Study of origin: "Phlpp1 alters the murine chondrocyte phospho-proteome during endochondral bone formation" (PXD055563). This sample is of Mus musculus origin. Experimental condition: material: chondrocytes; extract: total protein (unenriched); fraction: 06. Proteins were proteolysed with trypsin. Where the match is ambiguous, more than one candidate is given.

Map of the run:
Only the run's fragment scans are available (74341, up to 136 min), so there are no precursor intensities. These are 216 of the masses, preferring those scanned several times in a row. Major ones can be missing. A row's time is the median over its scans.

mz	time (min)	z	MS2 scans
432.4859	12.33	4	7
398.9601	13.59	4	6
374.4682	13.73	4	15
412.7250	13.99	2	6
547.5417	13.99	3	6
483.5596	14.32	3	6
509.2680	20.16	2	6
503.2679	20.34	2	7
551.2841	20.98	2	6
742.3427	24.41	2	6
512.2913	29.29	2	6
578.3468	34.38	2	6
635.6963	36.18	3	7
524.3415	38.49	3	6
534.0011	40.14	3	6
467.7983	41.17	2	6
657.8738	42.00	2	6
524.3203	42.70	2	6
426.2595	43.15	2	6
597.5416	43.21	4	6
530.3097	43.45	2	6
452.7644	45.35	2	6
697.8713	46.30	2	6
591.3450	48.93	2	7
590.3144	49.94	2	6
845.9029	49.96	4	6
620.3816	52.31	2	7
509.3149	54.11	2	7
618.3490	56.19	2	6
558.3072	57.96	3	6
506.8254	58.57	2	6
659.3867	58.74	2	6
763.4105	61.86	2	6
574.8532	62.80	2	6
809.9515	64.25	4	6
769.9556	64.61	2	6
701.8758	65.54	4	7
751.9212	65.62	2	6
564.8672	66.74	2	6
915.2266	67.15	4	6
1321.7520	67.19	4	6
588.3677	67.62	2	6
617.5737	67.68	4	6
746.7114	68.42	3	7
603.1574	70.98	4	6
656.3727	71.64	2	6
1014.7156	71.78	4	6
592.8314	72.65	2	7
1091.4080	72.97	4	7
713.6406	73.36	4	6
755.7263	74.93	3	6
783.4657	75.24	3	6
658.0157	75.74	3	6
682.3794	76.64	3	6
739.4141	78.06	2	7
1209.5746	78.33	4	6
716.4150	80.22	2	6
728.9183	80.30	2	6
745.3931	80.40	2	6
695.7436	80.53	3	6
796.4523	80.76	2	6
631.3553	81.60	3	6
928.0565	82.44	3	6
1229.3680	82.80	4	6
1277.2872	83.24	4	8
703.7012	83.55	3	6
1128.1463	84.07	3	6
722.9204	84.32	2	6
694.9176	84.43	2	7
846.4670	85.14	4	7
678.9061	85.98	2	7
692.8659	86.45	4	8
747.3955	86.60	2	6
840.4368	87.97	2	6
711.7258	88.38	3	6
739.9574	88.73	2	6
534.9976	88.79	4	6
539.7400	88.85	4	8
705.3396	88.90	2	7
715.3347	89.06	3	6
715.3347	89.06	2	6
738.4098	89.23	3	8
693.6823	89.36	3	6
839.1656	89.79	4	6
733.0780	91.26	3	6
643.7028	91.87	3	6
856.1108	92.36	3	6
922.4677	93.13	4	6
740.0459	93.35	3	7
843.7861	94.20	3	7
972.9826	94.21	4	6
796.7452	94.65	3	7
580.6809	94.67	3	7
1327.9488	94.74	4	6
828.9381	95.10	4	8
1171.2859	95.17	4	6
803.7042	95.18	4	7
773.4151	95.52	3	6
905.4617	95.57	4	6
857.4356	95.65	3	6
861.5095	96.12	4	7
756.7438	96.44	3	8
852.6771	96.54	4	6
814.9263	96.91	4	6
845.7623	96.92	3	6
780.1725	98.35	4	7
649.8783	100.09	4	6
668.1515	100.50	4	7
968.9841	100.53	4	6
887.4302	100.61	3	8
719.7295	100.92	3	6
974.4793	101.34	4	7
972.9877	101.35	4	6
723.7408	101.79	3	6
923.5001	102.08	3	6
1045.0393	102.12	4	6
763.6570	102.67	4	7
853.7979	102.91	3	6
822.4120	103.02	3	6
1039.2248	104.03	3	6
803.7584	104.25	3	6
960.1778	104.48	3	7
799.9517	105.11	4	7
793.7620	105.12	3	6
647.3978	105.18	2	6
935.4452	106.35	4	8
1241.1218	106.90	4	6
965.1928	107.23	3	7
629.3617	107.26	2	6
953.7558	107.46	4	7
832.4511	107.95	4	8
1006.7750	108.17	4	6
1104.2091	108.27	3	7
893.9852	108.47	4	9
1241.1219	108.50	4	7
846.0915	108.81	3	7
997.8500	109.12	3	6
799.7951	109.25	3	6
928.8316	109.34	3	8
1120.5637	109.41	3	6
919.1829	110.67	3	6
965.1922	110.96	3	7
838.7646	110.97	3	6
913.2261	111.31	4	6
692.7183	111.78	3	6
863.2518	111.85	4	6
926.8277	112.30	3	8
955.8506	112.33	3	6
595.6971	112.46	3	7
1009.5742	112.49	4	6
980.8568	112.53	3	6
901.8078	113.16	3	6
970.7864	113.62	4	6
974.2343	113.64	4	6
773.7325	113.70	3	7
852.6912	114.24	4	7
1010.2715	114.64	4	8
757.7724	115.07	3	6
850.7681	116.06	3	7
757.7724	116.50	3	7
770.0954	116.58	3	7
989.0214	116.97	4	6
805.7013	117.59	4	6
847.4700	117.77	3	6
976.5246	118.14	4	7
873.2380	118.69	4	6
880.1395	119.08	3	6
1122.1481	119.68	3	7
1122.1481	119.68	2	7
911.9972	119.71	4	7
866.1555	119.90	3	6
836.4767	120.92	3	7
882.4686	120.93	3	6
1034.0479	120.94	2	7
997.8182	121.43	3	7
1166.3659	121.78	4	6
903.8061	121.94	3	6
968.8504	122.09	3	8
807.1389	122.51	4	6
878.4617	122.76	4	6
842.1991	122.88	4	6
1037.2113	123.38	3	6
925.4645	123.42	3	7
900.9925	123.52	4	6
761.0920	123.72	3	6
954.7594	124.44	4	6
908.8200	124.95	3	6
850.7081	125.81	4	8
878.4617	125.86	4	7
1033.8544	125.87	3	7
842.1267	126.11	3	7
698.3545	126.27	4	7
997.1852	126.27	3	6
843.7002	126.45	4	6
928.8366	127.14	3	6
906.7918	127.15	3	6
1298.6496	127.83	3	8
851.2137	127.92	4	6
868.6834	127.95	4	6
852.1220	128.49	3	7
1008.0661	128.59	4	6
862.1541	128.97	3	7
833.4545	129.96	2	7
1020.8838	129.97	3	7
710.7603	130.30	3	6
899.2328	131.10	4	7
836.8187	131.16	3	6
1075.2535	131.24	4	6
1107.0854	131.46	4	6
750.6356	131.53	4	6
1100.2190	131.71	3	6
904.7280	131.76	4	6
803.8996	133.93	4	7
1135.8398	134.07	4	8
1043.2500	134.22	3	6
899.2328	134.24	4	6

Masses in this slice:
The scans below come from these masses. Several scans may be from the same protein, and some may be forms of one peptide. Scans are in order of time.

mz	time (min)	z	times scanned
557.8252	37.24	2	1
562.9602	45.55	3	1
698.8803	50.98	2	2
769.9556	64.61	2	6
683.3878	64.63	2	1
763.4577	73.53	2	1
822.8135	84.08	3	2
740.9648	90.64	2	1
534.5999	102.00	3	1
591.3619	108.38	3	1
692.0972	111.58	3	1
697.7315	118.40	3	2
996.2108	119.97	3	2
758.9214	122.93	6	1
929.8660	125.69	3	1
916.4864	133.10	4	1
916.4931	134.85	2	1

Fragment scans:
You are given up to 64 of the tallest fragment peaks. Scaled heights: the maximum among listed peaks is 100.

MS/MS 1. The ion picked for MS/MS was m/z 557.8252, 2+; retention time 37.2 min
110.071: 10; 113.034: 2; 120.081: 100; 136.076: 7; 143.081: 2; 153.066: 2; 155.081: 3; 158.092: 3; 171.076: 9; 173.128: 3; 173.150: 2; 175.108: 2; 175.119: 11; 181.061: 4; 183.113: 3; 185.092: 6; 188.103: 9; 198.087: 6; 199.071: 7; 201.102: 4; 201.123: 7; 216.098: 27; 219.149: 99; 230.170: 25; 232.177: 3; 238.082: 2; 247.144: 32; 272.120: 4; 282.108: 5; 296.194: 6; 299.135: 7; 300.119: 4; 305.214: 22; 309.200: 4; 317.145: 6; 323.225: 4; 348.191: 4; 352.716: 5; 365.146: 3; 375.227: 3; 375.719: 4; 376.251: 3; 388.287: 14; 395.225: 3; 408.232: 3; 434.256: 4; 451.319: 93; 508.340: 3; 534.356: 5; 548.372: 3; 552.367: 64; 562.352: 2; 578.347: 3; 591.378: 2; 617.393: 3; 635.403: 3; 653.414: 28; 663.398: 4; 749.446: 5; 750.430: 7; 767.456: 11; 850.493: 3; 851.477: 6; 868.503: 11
Marked peaks:
m/z 120.081: imm. F
m/z 173.128: VT-CO internal
m/z 183.113: VT-H2O internal
m/z 188.103: TN-CO internal
m/z 198.087: TN-H2O internal
m/z 201.123: VT internal
m/z 216.098: TN internal
m/z 219.149: a2
m/z 247.144: b2
m/z 299.135: TNT-H2O internal
m/z 305.214: tag ion
m/z 317.145: TNT internal
m/z 348.191: b3
m/z 375.227: y4-H2O++
m/z 375.719: y4-NH3++
m/z 451.319: y1
m/z 534.356: y2-H2O
m/z 552.367: y2
m/z 635.403: y3-H2O
m/z 653.414: y3
m/z 749.446: y4-H2O
m/z 750.430: y4-NH3
m/z 767.456: y4
m/z 850.493: y5-H2O
m/z 851.477: y5-NH3
m/z 868.503: y5
Call: FVTNTTK[+304.2071] (prob. 0.98)
From: Haloacid dehalogenase-like hydrolase domain-containing protein 2 (Hdhd2, Q3UGR5)

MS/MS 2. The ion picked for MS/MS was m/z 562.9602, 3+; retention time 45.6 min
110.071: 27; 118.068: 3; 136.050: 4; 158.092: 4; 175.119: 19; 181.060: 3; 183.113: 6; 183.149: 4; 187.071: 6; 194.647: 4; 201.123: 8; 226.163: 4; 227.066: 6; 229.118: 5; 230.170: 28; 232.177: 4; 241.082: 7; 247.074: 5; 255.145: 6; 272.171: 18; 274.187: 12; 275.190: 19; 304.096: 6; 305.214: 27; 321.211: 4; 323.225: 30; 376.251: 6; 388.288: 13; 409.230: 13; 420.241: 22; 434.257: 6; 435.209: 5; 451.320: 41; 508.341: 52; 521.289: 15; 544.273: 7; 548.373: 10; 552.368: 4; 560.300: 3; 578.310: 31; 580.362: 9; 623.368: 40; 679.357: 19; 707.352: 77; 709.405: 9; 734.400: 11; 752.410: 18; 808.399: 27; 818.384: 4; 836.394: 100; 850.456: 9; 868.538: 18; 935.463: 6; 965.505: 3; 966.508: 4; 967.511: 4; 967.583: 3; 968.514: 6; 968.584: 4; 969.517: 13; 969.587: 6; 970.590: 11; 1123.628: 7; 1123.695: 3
Marked peaks:
m/z 187.071: GE internal
m/z 201.123: EV-CO internal
m/z 226.163: y1++
m/z 229.118: EV internal
m/z 305.214: tag ion
m/z 420.241: b1
m/z 451.320: y1
m/z 508.341: y2
m/z 521.289: b2
m/z 560.300: b3-H2O
m/z 578.310: b3
m/z 623.368: y3
m/z 679.357: a4
m/z 707.352: b4
m/z 734.400: y4-H2O
m/z 752.410: y4
m/z 808.399: a5
m/z 818.384: b5-H2O
m/z 836.394: b5
m/z 935.463: b6
Call: [+304.2071]-DTGEEVEDGK[+304.2071] (prob. 0.99)
From: High mobility group nucleosome-binding domain-containing protein 5 (Hmgn5, Q9JL35)

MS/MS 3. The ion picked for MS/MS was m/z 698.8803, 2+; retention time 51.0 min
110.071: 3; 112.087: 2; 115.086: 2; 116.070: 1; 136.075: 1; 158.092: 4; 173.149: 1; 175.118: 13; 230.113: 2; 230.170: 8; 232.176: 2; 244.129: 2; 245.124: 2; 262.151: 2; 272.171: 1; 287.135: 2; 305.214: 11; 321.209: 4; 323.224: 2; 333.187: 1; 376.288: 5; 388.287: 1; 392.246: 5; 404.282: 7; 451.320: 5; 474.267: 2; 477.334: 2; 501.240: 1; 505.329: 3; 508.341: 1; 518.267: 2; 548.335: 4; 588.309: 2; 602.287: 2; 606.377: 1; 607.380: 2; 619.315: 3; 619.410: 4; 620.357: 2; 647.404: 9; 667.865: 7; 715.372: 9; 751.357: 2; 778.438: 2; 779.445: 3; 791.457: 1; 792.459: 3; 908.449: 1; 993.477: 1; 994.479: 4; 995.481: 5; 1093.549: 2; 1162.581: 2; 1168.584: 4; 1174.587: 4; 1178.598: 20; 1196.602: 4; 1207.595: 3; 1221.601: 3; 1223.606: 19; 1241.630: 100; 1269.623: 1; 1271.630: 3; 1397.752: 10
Marked peaks:
m/z 112.087: imm. R-NH3
m/z 158.092: y1-NH3
m/z 175.118: y1
m/z 245.124: y2-NH3
m/z 262.151: y2
m/z 305.214: tag ion
m/z 333.187: y3
m/z 376.288: a1
m/z 404.282: b1
m/z 501.240: y5-NH3
m/z 518.267: y5
m/z 548.335: b3
m/z 602.287: y6-NH3
m/z 619.315: y6
m/z 619.410: a4
m/z 647.404: b4
m/z 778.438: b5
m/z 993.477: y10
Call: [+304.2071]-VSGVMTQGASR (prob. 0.99)
From: Lactadherin (Mfge8, P21956)

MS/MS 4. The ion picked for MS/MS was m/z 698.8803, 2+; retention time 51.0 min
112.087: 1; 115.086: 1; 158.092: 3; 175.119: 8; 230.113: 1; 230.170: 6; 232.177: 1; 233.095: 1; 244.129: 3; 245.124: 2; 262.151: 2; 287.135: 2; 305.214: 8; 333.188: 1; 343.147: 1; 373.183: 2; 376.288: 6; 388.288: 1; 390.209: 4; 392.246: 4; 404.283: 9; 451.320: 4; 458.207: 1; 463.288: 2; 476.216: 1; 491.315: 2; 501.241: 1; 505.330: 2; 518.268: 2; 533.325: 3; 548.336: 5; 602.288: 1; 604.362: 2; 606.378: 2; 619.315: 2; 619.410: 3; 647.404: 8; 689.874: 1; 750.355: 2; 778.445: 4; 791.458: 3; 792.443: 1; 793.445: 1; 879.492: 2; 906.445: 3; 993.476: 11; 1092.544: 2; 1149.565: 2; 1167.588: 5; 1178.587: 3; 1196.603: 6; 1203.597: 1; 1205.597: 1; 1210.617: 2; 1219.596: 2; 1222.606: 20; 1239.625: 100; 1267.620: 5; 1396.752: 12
The same precursor as scan 3 and at about the same time. The peaks in common include scan 3's b4, b5, y1, y2, y3, y5, y6 and y10.
Marked peaks:
m/z 112.087: imm. R-NH3
m/z 158.092: y1-NH3
m/z 175.119: y1
m/z 244.129: SGV internal
m/z 245.124: y2-NH3
m/z 262.151: y2
m/z 287.135: TQG internal
m/z 305.214: tag ion
m/z 333.188: y3
m/z 373.183: y4-NH3
m/z 376.288: a1
m/z 390.209: y4
m/z 404.283: b1
m/z 491.315: b2
m/z 501.241: y5-NH3
m/z 518.268: y5
m/z 548.336: b3
m/z 602.288: y6-NH3
m/z 619.315: y6
m/z 619.410: a4
m/z 647.404: b4
m/z 689.874: precursor-H2O++
m/z 750.355: y7
m/z 778.445: b5
m/z 879.492: b6
m/z 906.445: y9
m/z 993.476: y10
m/z 1396.752: precursor
Call: [+304.2071]-VSGVMTQGASR (prob. 0.99)
From: Lactadherin (Mfge8, P21956)

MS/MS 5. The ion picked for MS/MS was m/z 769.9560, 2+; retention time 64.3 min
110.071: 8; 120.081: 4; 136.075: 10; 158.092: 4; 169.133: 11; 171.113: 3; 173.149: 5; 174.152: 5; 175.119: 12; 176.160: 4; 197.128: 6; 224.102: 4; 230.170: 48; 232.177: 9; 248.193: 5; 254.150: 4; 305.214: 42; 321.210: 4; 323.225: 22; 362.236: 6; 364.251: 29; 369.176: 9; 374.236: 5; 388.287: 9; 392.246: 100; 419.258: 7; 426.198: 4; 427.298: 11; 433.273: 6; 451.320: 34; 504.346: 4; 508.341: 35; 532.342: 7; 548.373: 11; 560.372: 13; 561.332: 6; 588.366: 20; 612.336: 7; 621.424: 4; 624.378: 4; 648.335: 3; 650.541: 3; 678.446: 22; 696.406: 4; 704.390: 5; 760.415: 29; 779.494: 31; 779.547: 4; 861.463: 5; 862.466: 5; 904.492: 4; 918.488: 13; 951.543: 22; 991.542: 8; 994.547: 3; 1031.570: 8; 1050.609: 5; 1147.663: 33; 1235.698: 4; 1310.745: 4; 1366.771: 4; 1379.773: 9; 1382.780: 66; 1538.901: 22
Marked peaks:
m/z 169.133: PV-CO internal
m/z 171.113: GL internal
m/z 197.128: PV internal
m/z 254.150: PVG internal
m/z 305.214: tag ion
m/z 364.251: a1
m/z 369.176: PVGD internal
m/z 392.246: b1
m/z 451.320: y1
m/z 508.341: y2
m/z 560.372: a3
m/z 588.366: b3
m/z 621.424: y3
m/z 678.446: y4
m/z 760.415: b5
m/z 779.494: y5
m/z 861.463: b6
m/z 862.466: b6 iso1
m/z 918.488: b7
m/z 951.543: y7
m/z 1031.570: b8
m/z 1050.609: y8
m/z 1147.663: y9
m/z 1538.901: precursor
Call: [+304.2071]-SPVGDTGLGK[+304.2071] (prob. 0.99)
From: 182 kDa tankyrase-1-binding protein (Tnks1bp1, P58871)

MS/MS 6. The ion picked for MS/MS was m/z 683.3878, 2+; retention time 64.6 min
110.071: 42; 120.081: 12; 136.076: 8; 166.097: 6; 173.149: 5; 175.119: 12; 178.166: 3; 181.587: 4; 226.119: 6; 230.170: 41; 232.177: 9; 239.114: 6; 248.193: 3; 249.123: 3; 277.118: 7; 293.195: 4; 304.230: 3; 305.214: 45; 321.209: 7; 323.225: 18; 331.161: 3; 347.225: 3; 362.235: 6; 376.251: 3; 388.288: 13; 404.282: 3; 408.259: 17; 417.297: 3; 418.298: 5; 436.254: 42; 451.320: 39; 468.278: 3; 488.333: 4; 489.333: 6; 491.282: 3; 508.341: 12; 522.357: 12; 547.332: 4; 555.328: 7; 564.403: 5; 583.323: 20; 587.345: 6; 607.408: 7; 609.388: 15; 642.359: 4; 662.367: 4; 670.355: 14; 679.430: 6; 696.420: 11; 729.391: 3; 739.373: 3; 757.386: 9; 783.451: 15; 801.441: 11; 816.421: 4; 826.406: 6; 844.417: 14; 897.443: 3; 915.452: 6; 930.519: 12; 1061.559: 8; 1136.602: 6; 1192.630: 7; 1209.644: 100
Marked peaks:
m/z 120.081: imm. F
m/z 305.214: tag ion
m/z 408.259: a1
m/z 436.254: b1
m/z 451.320: y1
m/z 522.357: y2
m/z 555.328: a2
m/z 583.323: b2
m/z 609.388: y3
m/z 642.359: a3
m/z 670.355: b3
m/z 696.420: y4
m/z 729.391: a4
m/z 739.373: b4-H2O
m/z 757.386: b4
m/z 783.451: y5
m/z 816.421: a5
m/z 826.406: b5-H2O
m/z 844.417: b5
m/z 897.443: b6-H2O
m/z 915.452: b6
m/z 930.519: y6
Call: [+304.2071]-MFSSSAK[+304.2071] (prob. 0.99)
From: Small ribosomal subunit protein eS7 (Rps7, P62082)

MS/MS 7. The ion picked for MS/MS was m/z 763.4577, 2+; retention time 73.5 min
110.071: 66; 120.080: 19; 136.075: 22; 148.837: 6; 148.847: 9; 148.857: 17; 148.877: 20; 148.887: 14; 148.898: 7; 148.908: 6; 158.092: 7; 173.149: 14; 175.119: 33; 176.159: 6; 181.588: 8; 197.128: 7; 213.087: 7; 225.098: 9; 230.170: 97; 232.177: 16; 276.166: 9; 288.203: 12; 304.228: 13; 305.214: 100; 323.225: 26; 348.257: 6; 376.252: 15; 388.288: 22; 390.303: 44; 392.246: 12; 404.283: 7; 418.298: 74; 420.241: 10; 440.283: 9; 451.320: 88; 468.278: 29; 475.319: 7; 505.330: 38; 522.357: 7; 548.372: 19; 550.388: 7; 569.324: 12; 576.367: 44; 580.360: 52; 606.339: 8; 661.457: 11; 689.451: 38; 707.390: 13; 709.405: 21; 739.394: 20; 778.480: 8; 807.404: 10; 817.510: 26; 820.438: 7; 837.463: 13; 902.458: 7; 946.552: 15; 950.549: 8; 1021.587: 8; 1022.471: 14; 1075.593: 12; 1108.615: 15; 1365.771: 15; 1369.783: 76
Marked peaks:
m/z 305.214: tag ion
m/z 390.303: a1
m/z 418.298: b1
m/z 451.320: y1
m/z 505.330: b2
m/z 548.372: a3
m/z 576.367: b3
m/z 580.360: y2
m/z 661.457: a4
m/z 689.451: b4
m/z 709.405: y3
m/z 817.510: b5
m/z 820.438: y4-NH3
m/z 837.463: y4
m/z 946.552: b6
m/z 950.549: y5
m/z 1021.587: y6
m/z 1075.593: b7
m/z 1108.615: y7
Call: [+304.2071]-LSALQEEK[+304.2071] (prob. 0.99)
From: G protein pathway suppressor 2 (Gps2, Q921N8)

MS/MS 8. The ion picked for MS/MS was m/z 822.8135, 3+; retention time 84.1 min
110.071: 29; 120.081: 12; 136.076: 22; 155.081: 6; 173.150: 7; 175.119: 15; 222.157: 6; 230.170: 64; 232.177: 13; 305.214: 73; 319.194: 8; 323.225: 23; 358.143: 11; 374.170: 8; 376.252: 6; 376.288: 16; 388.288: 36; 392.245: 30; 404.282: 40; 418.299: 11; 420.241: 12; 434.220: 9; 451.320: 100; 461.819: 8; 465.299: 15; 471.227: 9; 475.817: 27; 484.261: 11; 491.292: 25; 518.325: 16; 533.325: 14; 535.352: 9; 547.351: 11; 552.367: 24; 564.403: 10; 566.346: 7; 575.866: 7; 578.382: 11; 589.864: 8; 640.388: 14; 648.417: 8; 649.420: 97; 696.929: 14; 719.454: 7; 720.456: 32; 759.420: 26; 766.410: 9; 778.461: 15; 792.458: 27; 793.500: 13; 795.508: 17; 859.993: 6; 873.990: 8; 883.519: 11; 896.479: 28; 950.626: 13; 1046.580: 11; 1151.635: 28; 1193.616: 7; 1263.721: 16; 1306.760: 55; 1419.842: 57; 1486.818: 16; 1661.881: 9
Marked peaks:
m/z 136.076: imm. Y
m/z 305.214: tag ion
m/z 358.143: PME internal
m/z 376.288: a1
m/z 404.282: b1
m/z 451.320: y1
m/z 471.227: PMEL internal
m/z 475.817: b3++
m/z 518.325: b2
m/z 552.367: y2
m/z 589.864: b5++
m/z 649.420: y3
m/z 720.456: y4
m/z 792.458: b8++
m/z 873.990: b9++
m/z 883.519: y5
m/z 950.626: b3
m/z 1046.580: y6
Call: [+304.2071]-VNK[+304.2071]PMELYYAPTK[+304.2071] (prob. 0.99)
From: E3 ubiquitin-protein ligase RING2 (Rnf2, Q9CQJ4)

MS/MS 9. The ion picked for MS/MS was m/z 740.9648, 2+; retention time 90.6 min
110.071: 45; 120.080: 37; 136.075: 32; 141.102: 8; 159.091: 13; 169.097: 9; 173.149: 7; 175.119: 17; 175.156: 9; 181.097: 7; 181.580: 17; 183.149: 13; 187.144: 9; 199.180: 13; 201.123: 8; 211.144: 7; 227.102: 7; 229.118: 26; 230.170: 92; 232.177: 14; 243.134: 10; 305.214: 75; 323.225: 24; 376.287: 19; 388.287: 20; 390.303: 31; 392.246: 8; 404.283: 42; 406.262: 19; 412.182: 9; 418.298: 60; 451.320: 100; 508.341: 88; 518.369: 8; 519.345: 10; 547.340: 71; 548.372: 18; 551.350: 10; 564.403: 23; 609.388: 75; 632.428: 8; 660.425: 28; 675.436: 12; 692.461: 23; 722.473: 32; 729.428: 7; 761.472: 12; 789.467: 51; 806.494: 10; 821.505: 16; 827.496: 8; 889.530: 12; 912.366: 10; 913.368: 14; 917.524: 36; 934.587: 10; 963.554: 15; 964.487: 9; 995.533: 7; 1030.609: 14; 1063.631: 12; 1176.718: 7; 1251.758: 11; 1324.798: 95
Marked peaks:
m/z 305.214: tag ion
m/z 390.303: a1
m/z 418.298: b1
m/z 451.320: y1
m/z 519.345: a2
m/z 547.340: b2
m/z 564.403: y2
m/z 632.428: a3
m/z 660.425: b3
m/z 675.436: y3-NH3
m/z 692.461: y3
m/z 761.472: a4
m/z 789.467: b4
m/z 821.505: y4
m/z 889.530: a5
m/z 917.524: b5
m/z 934.587: y5
m/z 1030.609: b6
m/z 1063.631: y6
Call: [+304.2071]-LELEQLK[+304.2071] (prob. 0.99)
From: Protein FAM114A2 (Fam114a2, Q8VE88)

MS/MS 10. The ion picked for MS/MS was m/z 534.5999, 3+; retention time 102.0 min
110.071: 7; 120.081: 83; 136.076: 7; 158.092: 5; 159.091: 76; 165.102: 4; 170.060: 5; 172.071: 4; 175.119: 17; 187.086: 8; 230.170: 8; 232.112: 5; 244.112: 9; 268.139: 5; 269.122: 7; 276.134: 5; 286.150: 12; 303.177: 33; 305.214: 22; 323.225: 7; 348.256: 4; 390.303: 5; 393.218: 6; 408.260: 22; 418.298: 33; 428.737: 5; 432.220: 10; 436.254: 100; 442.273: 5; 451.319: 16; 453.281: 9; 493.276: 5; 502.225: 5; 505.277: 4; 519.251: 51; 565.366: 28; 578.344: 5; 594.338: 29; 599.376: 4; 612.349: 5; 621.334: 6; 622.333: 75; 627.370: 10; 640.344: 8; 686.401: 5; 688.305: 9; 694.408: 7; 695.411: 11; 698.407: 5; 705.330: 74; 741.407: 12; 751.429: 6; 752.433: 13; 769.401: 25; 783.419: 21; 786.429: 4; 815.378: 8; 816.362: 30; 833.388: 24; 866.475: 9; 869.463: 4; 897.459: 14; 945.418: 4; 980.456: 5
Marked peaks:
m/z 120.081: imm. F
m/z 158.092: y1-NH3
m/z 159.091: imm. W
m/z 175.119: y1
m/z 276.134: FQ internal
m/z 286.150: y2-NH3
m/z 303.177: y2
m/z 305.214: tag ion
m/z 408.260: a1
m/z 432.220: y3
m/z 436.254: b1
m/z 502.225: y4-NH3
m/z 519.251: y4
m/z 594.338: a2
m/z 622.333: b2
m/z 688.305: y5-NH3
m/z 705.330: y5
m/z 741.407: a3
m/z 769.401: b3
m/z 815.378: y6-H2O
m/z 816.362: y6-NH3
m/z 833.388: y6
m/z 869.463: a4
m/z 897.459: b4
m/z 980.456: y7
Call: [+304.2071]-MWFQWSEQR (prob. 0.99)
From: Surfeit locus protein 4 (Surf4, Q64310)

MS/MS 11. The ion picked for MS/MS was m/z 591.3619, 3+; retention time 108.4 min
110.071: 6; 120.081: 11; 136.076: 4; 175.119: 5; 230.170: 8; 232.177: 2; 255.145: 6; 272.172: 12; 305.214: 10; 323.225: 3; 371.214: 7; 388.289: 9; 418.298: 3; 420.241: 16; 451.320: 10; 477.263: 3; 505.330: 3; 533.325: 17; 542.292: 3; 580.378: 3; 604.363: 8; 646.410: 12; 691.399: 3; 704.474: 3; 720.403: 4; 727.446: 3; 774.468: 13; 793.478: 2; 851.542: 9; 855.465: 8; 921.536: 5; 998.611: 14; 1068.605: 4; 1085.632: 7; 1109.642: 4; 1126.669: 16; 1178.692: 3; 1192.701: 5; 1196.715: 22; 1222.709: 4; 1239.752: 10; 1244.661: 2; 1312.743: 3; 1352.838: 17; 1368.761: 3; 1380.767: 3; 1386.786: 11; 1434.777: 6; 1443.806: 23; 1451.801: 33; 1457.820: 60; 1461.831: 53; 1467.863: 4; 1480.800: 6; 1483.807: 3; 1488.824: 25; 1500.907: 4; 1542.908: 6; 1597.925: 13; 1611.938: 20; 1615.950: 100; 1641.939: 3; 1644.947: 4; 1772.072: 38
Marked peaks:
m/z 120.081: imm. F
m/z 175.119: y1
m/z 255.145: y2-NH3
m/z 272.172: y2
m/z 305.214: tag ion
m/z 420.241: b1
m/z 505.330: a2
m/z 533.325: b2
m/z 646.410: b3
m/z 704.474: y3
m/z 727.446: FFK[+304.2071] internal
m/z 774.468: b4
m/z 851.542: y4
m/z 921.536: b5
m/z 998.611: y5
m/z 1068.605: b6
m/z 1109.642: y6-NH3
m/z 1126.669: y6
m/z 1239.752: y7
m/z 1352.838: y8
m/z 1500.907: b7
m/z 1772.072: precursor
Call: [+304.2071]-DLLQFFK[+304.2071]PR (prob. 0.99)
From: Ubiquitin carboxyl-terminal hydrolase 7 (Usp7, Q6A4J8)

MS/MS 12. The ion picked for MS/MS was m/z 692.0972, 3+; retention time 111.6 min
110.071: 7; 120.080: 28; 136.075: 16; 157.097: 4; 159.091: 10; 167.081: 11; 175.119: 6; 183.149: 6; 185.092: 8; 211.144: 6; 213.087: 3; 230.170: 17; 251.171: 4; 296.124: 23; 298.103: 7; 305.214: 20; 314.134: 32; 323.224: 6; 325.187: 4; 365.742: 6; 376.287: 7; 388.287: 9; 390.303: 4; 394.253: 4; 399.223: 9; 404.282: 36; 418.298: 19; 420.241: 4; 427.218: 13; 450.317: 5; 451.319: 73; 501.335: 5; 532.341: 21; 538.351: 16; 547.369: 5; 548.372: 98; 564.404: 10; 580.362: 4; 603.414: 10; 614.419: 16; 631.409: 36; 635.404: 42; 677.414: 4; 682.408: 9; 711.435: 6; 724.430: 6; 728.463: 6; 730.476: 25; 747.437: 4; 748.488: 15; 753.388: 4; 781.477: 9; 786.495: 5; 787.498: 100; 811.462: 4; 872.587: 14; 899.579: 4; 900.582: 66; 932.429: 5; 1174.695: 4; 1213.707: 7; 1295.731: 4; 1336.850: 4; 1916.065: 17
Marked peaks:
m/z 157.097: VG internal
m/z 167.081: PS-H2O internal
m/z 183.149: IP-CO internal
m/z 185.092: PS internal
m/z 211.144: IP internal
m/z 296.124: PSE-H2O internal
m/z 305.214: tag ion
m/z 314.134: PSE internal
m/z 365.742: y4-H2O++
m/z 390.303: a1
m/z 418.298: b1
m/z 427.218: IPSE internal
m/z 451.319: y1
m/z 532.341: b2
m/z 548.372: y2
m/z 603.414: a3
m/z 631.409: b3
m/z 635.404: y3
m/z 730.476: b4
m/z 748.488: y4
m/z 787.498: b5
m/z 872.587: a6
m/z 900.582: b6
m/z 1174.695: y8
m/z 1213.707: b9
Call: [+304.2071]-LNVVGIPSEIISPK[+304.2071] (prob. 0.99)
From: Pyruvate dehydrogenase phosphatase regulatory subunit, mitochondrial (Pdpr, Q7TSQ8)
Another precursor seems to contribute: [+304.2071]-VPLNQFDFSWSK[+304.2071]/3 at m/z 692.72, with b2 501.335, y2 538.351, b3 614.419, y3 724.430, b4 728.463, y4 811.462

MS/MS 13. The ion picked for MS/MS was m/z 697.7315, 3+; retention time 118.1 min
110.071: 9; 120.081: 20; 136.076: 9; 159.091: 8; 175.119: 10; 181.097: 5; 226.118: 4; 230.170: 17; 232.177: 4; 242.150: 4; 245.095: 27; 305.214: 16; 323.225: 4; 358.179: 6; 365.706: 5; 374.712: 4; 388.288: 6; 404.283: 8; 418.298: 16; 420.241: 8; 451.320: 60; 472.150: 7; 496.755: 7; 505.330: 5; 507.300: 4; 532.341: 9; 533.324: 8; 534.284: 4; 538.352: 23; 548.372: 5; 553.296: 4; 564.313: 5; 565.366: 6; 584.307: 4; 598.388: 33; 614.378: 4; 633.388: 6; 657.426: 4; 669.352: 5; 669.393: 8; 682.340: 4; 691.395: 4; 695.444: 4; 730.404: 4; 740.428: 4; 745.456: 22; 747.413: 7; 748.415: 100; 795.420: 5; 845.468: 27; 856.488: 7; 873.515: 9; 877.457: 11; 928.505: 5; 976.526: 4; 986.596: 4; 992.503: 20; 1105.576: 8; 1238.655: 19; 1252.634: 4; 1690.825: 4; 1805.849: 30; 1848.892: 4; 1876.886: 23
Marked peaks:
m/z 120.081: imm. F
m/z 242.150: LQ internal
m/z 245.095: PM[+15.9949] internal
m/z 305.214: tag ion
m/z 358.179: PM[+15.9949]L internal
m/z 418.298: b1
m/z 451.320: y1
m/z 532.341: b2
m/z 598.388: y2
m/z 633.388: b3
m/z 730.404: b4-H2O
m/z 745.456: y3
m/z 748.415: b4
m/z 845.468: b5
m/z 856.488: y4-NH3
m/z 873.515: y4
m/z 928.505: b6-CH4SO
m/z 986.596: y5
m/z 992.503: b6
Call: [+304.2071]-LNTDPM[+15.9949]LLQFFK[+304.2071] (prob. 0.99)
From: Ubiquitin carboxyl-terminal hydrolase 7 (Usp7, Q6A4J8)

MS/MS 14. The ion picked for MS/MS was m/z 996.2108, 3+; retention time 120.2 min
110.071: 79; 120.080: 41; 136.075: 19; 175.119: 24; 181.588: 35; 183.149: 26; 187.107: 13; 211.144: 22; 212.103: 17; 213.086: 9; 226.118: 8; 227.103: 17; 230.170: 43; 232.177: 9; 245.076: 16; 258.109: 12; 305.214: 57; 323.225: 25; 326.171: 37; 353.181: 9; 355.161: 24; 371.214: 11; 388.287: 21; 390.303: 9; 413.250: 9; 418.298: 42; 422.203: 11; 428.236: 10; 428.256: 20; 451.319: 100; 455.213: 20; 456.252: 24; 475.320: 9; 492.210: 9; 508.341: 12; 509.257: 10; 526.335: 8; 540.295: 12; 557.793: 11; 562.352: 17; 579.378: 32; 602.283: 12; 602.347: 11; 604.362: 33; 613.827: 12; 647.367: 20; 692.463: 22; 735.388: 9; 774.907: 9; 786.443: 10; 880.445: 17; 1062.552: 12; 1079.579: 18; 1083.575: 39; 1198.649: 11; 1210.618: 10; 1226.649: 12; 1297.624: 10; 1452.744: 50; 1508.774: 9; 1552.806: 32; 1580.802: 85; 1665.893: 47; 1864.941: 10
Marked peaks:
m/z 120.080: imm. F
m/z 305.214: tag ion
m/z 326.171: PLD internal
m/z 355.161: PEQ internal
m/z 390.303: a1
m/z 418.298: b1
m/z 451.319: y1
m/z 455.213: PLDE internal
m/z 540.295: b6++
m/z 562.352: y2-NH3
m/z 579.378: y2
m/z 602.283: PLDEF internal
m/z 613.827: b7++
m/z 647.367: b3
m/z 692.463: y3
m/z 786.443: b4-NH3
m/z 1062.552: b6-NH3
m/z 1079.579: b6
m/z 1083.575: y15-H2O++
m/z 1198.649: a7
m/z 1226.649: b7
m/z 1452.744: b9
m/z 1552.806: a10
m/z 1580.802: b10
Call: [+304.2071]-INDRFEFPEQLPLDEFLQK[+304.2071] (prob. 0.99)
From: Ubiquitin carboxyl-terminal hydrolase 7 (Usp7, Q6A4J8)

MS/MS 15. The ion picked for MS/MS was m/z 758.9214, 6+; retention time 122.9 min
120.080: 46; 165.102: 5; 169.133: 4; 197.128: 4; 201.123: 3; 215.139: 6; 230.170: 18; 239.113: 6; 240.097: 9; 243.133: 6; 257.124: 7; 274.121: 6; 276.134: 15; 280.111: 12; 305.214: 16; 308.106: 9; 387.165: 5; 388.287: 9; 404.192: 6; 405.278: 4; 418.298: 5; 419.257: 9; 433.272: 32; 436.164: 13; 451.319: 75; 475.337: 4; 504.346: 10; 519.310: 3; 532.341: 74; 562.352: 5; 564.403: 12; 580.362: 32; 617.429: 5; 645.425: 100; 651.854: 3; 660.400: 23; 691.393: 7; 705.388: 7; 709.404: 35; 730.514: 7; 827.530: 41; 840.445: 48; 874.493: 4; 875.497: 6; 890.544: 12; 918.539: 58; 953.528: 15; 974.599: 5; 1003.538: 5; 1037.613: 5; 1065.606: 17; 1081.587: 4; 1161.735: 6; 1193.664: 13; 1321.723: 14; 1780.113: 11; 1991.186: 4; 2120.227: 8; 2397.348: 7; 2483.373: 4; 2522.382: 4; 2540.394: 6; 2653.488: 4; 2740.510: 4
Marked peaks:
m/z 120.080: imm. F
m/z 305.214: tag ion
m/z 418.298: b1
m/z 451.319: y1
m/z 475.337: b3++
m/z 564.403: y2
m/z 1780.113: b8
m/z 2397.348: b13
Call: [+304.2071]-IVK[+304.2071]PN[+0.9840]GEK[+304.2071]PDEFESGISQALLELEMNSDLK[+304.2071] (prob. 0.50)
From: Small ribosomal subunit protein eS7 (Rps7, P62082), if the peptide is right

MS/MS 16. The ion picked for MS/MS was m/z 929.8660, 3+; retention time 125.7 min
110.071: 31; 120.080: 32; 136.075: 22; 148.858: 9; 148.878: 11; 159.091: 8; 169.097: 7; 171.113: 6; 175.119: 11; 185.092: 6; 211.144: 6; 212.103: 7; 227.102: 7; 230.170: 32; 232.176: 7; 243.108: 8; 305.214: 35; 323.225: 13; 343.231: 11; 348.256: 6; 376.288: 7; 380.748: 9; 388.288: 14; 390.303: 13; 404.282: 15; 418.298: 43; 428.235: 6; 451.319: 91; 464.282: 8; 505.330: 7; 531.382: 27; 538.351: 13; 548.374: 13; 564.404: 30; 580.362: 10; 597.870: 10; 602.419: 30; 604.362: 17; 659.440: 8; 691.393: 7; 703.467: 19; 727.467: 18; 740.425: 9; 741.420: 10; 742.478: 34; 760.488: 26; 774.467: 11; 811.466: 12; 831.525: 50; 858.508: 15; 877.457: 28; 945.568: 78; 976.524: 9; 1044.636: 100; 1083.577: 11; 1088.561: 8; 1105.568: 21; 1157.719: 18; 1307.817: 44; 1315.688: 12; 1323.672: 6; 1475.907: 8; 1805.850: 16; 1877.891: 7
Marked peaks:
m/z 136.075: imm. Y
m/z 171.113: GI internal
m/z 243.108: GAN internal
m/z 305.214: tag ion
m/z 390.303: a1
m/z 418.298: b1
m/z 451.319: y1
m/z 531.382: b2
m/z 564.404: y2
m/z 602.419: b3
m/z 703.467: b4
m/z 727.467: y3
m/z 742.478: b5-H2O
m/z 760.488: b5
m/z 831.525: b6
m/z 858.508: y4
m/z 945.568: b7
m/z 1044.636: b8
m/z 1088.561: y6
m/z 1157.719: b9
m/z 1315.688: y9
Call: [+304.2071]-ILATGANVILTTGGIDDMYLK[+304.2071] (prob. 0.99)
From: T-complex protein 1 subunit alpha (Tcp1, P11983)

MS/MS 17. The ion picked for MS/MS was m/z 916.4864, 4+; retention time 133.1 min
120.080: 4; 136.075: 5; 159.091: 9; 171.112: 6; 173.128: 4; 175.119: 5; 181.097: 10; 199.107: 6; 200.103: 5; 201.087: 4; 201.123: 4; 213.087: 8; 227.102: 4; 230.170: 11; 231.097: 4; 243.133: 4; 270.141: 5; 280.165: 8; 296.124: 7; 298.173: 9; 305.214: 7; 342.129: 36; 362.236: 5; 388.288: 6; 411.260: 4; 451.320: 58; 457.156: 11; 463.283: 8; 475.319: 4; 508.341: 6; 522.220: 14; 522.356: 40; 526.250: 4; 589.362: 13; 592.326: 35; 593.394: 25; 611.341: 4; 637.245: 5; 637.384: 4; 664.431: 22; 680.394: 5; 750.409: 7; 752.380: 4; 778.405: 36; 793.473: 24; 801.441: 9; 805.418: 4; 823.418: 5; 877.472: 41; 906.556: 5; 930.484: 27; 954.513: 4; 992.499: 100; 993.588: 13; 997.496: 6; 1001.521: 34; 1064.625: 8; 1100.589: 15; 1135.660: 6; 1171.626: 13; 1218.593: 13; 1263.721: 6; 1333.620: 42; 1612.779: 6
Marked peaks:
m/z 159.091: imm. W
m/z 171.112: LG internal
m/z 173.128: TV-CO internal
m/z 181.097: PT-H2O internal
m/z 199.107: PT internal
m/z 200.103: GAA internal
m/z 201.087: AE internal
m/z 201.123: TV internal
m/z 213.087: DP internal
m/z 227.102: PE internal
m/z 231.097: TE internal
m/z 243.133: EL internal
m/z 280.165: PTV-H2O internal
m/z 298.173: PTV internal
m/z 305.214: tag ion
m/z 342.129: DPE internal
m/z 362.236: b1
m/z 411.260: PTVI internal
m/z 451.320: y1
m/z 457.156: DPED internal
m/z 463.283: b2
m/z 522.356: y2
m/z 592.326: b3
m/z 593.394: y3
m/z 611.341: PTVIAE internal
m/z 664.431: y4
m/z 680.394: y12-NH3++
m/z 750.409: a4
m/z 778.405: b4
m/z 793.473: y5
m/z 877.472: b5
m/z 906.556: y6
m/z 992.499: b6
m/z 993.588: y7
m/z 1064.625: y8
m/z 1135.660: y9
m/z 1218.593: b8
m/z 1263.721: y11
m/z 1333.620: b9
m/z 1612.779: b12-H2O
Call: [+304.2071]-GTEWVDPEDPTVIAETELLGAAASIEAAAK[+304.2071] (prob. 0.99)
From: Talin-2 (Tln2, Q71LX4)

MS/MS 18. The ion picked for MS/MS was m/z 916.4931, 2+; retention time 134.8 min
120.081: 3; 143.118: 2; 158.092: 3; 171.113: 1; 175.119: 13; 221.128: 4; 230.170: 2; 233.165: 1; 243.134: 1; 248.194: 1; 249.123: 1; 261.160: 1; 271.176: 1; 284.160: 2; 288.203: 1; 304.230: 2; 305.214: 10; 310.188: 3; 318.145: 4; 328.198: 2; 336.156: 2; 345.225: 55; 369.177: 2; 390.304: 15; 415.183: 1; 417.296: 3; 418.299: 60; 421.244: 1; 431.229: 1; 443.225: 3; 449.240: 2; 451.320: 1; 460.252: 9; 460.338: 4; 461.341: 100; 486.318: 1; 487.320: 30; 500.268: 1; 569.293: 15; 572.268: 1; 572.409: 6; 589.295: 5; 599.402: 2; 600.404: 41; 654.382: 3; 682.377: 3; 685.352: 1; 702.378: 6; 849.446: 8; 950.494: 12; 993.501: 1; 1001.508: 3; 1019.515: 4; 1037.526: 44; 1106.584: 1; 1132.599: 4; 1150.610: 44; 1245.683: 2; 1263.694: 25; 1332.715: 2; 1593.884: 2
Marked peaks:
m/z 120.081: imm. F
m/z 143.118: GI-CO internal
m/z 158.092: y1-NH3
m/z 171.113: GI internal
m/z 175.119: y1
m/z 221.128: TF-CO internal
m/z 233.165: FL-CO internal
m/z 243.134: LE internal
m/z 249.123: TF internal
m/z 261.160: FL internal
m/z 271.176: y2-NH3
m/z 288.203: y2
m/z 305.214: tag ion
m/z 318.145: STF-H2O internal
m/z 328.198: y3-NH3
m/z 336.156: STF internal
m/z 345.225: y3
m/z 390.304: a1
m/z 415.183: LEDG internal
m/z 418.299: b1
m/z 443.225: y4-NH3
m/z 449.240: ISTF internal
m/z 460.252: y4
m/z 569.293: b2
m/z 572.268: y5-NH3
m/z 589.295: y5
m/z 654.382: a3
m/z 682.377: b3
m/z 685.352: y6-NH3
m/z 702.378: y6
m/z 849.446: y7
m/z 950.494: y8
m/z 1019.515: y9-H2O
m/z 1037.526: y9
m/z 1132.599: y10-H2O
m/z 1150.610: y10
m/z 1245.683: y11-H2O
m/z 1263.694: y11
Call: [+304.2071]-LC[+47.9847]LISTFLEDGIR (prob. 0.90)
From: Surfeit locus protein 4 (Surf4, Q64310)

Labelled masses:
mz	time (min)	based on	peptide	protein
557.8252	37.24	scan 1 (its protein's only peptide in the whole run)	FVTNTTK[+304.2071]	Hdhd2 (rests on one peptide)
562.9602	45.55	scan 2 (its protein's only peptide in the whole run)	[+304.2071]-DTGEEVEDGK[+304.2071]	Hmgn5 (rests on one peptide)
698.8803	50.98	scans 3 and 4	[+304.2071]-VSGVMTQGASR	Mfge8
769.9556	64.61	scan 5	[+304.2071]-SPVGDTGLGK[+304.2071]	Tnks1bp1
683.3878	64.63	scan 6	[+304.2071]-MFSSSAK[+304.2071]	Rps7
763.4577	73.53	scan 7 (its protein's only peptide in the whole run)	[+304.2071]-LSALQEEK[+304.2071]	Gps2 (rests on one peptide)
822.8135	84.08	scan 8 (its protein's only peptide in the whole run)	[+304.2071]-VNK[+304.2071]PMELYYAPTK[+304.2071]	Rnf2 (rests on one peptide)
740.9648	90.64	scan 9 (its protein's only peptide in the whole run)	[+304.2071]-LELEQLK[+304.2071]	Fam114a2 (rests on one peptide)
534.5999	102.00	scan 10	[+304.2071]-MWFQWSEQR	Surf4
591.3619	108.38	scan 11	[+304.2071]-DLLQFFK[+304.2071]PR	Usp7
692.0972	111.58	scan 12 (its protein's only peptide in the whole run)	[+304.2071]-LNVVGIPSEIISPK[+304.2071]	Pdpr (rests on one peptide)
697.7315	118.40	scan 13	[+304.2071]-LNTDPM[+15.9949]LLQFFK[+304.2071]	Usp7
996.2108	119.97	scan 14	[+304.2071]-INDRFEFPEQLPLDEFLQK[+304.2071]	Usp7
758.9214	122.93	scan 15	[+304.2071]-IVK[+304.2071]PN[+0.9840]GEK[+304.2071]PDEFESGISQALLELEMNSDLK[+304.2071] (uncertain)	Rps7, if the peptide is right
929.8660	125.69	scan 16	[+304.2071]-ILATGANVILTTGGIDDMYLK[+304.2071]	Tcp1
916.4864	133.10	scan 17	[+304.2071]-GTEWVDPEDPTVIAETELLGAAASIEAAAK[+304.2071]	Tln2
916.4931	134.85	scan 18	[+304.2071]-LC[+47.9847]LISTFLEDGIR	Surf4

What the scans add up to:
- Scans 10 and 18: 2 peptides of Surfeit locus protein 4 (Surf4, Q64310). These scans cover residues 31-52 of its 269 residues.
- Scans 11, 13 and 14: 3 peptides of Ubiquitin carboxyl-terminal hydrolase 7 (Usp7, Q6A4J8). These scans cover residues 422-440, 831-842 and 864-872 of its 1103 residues.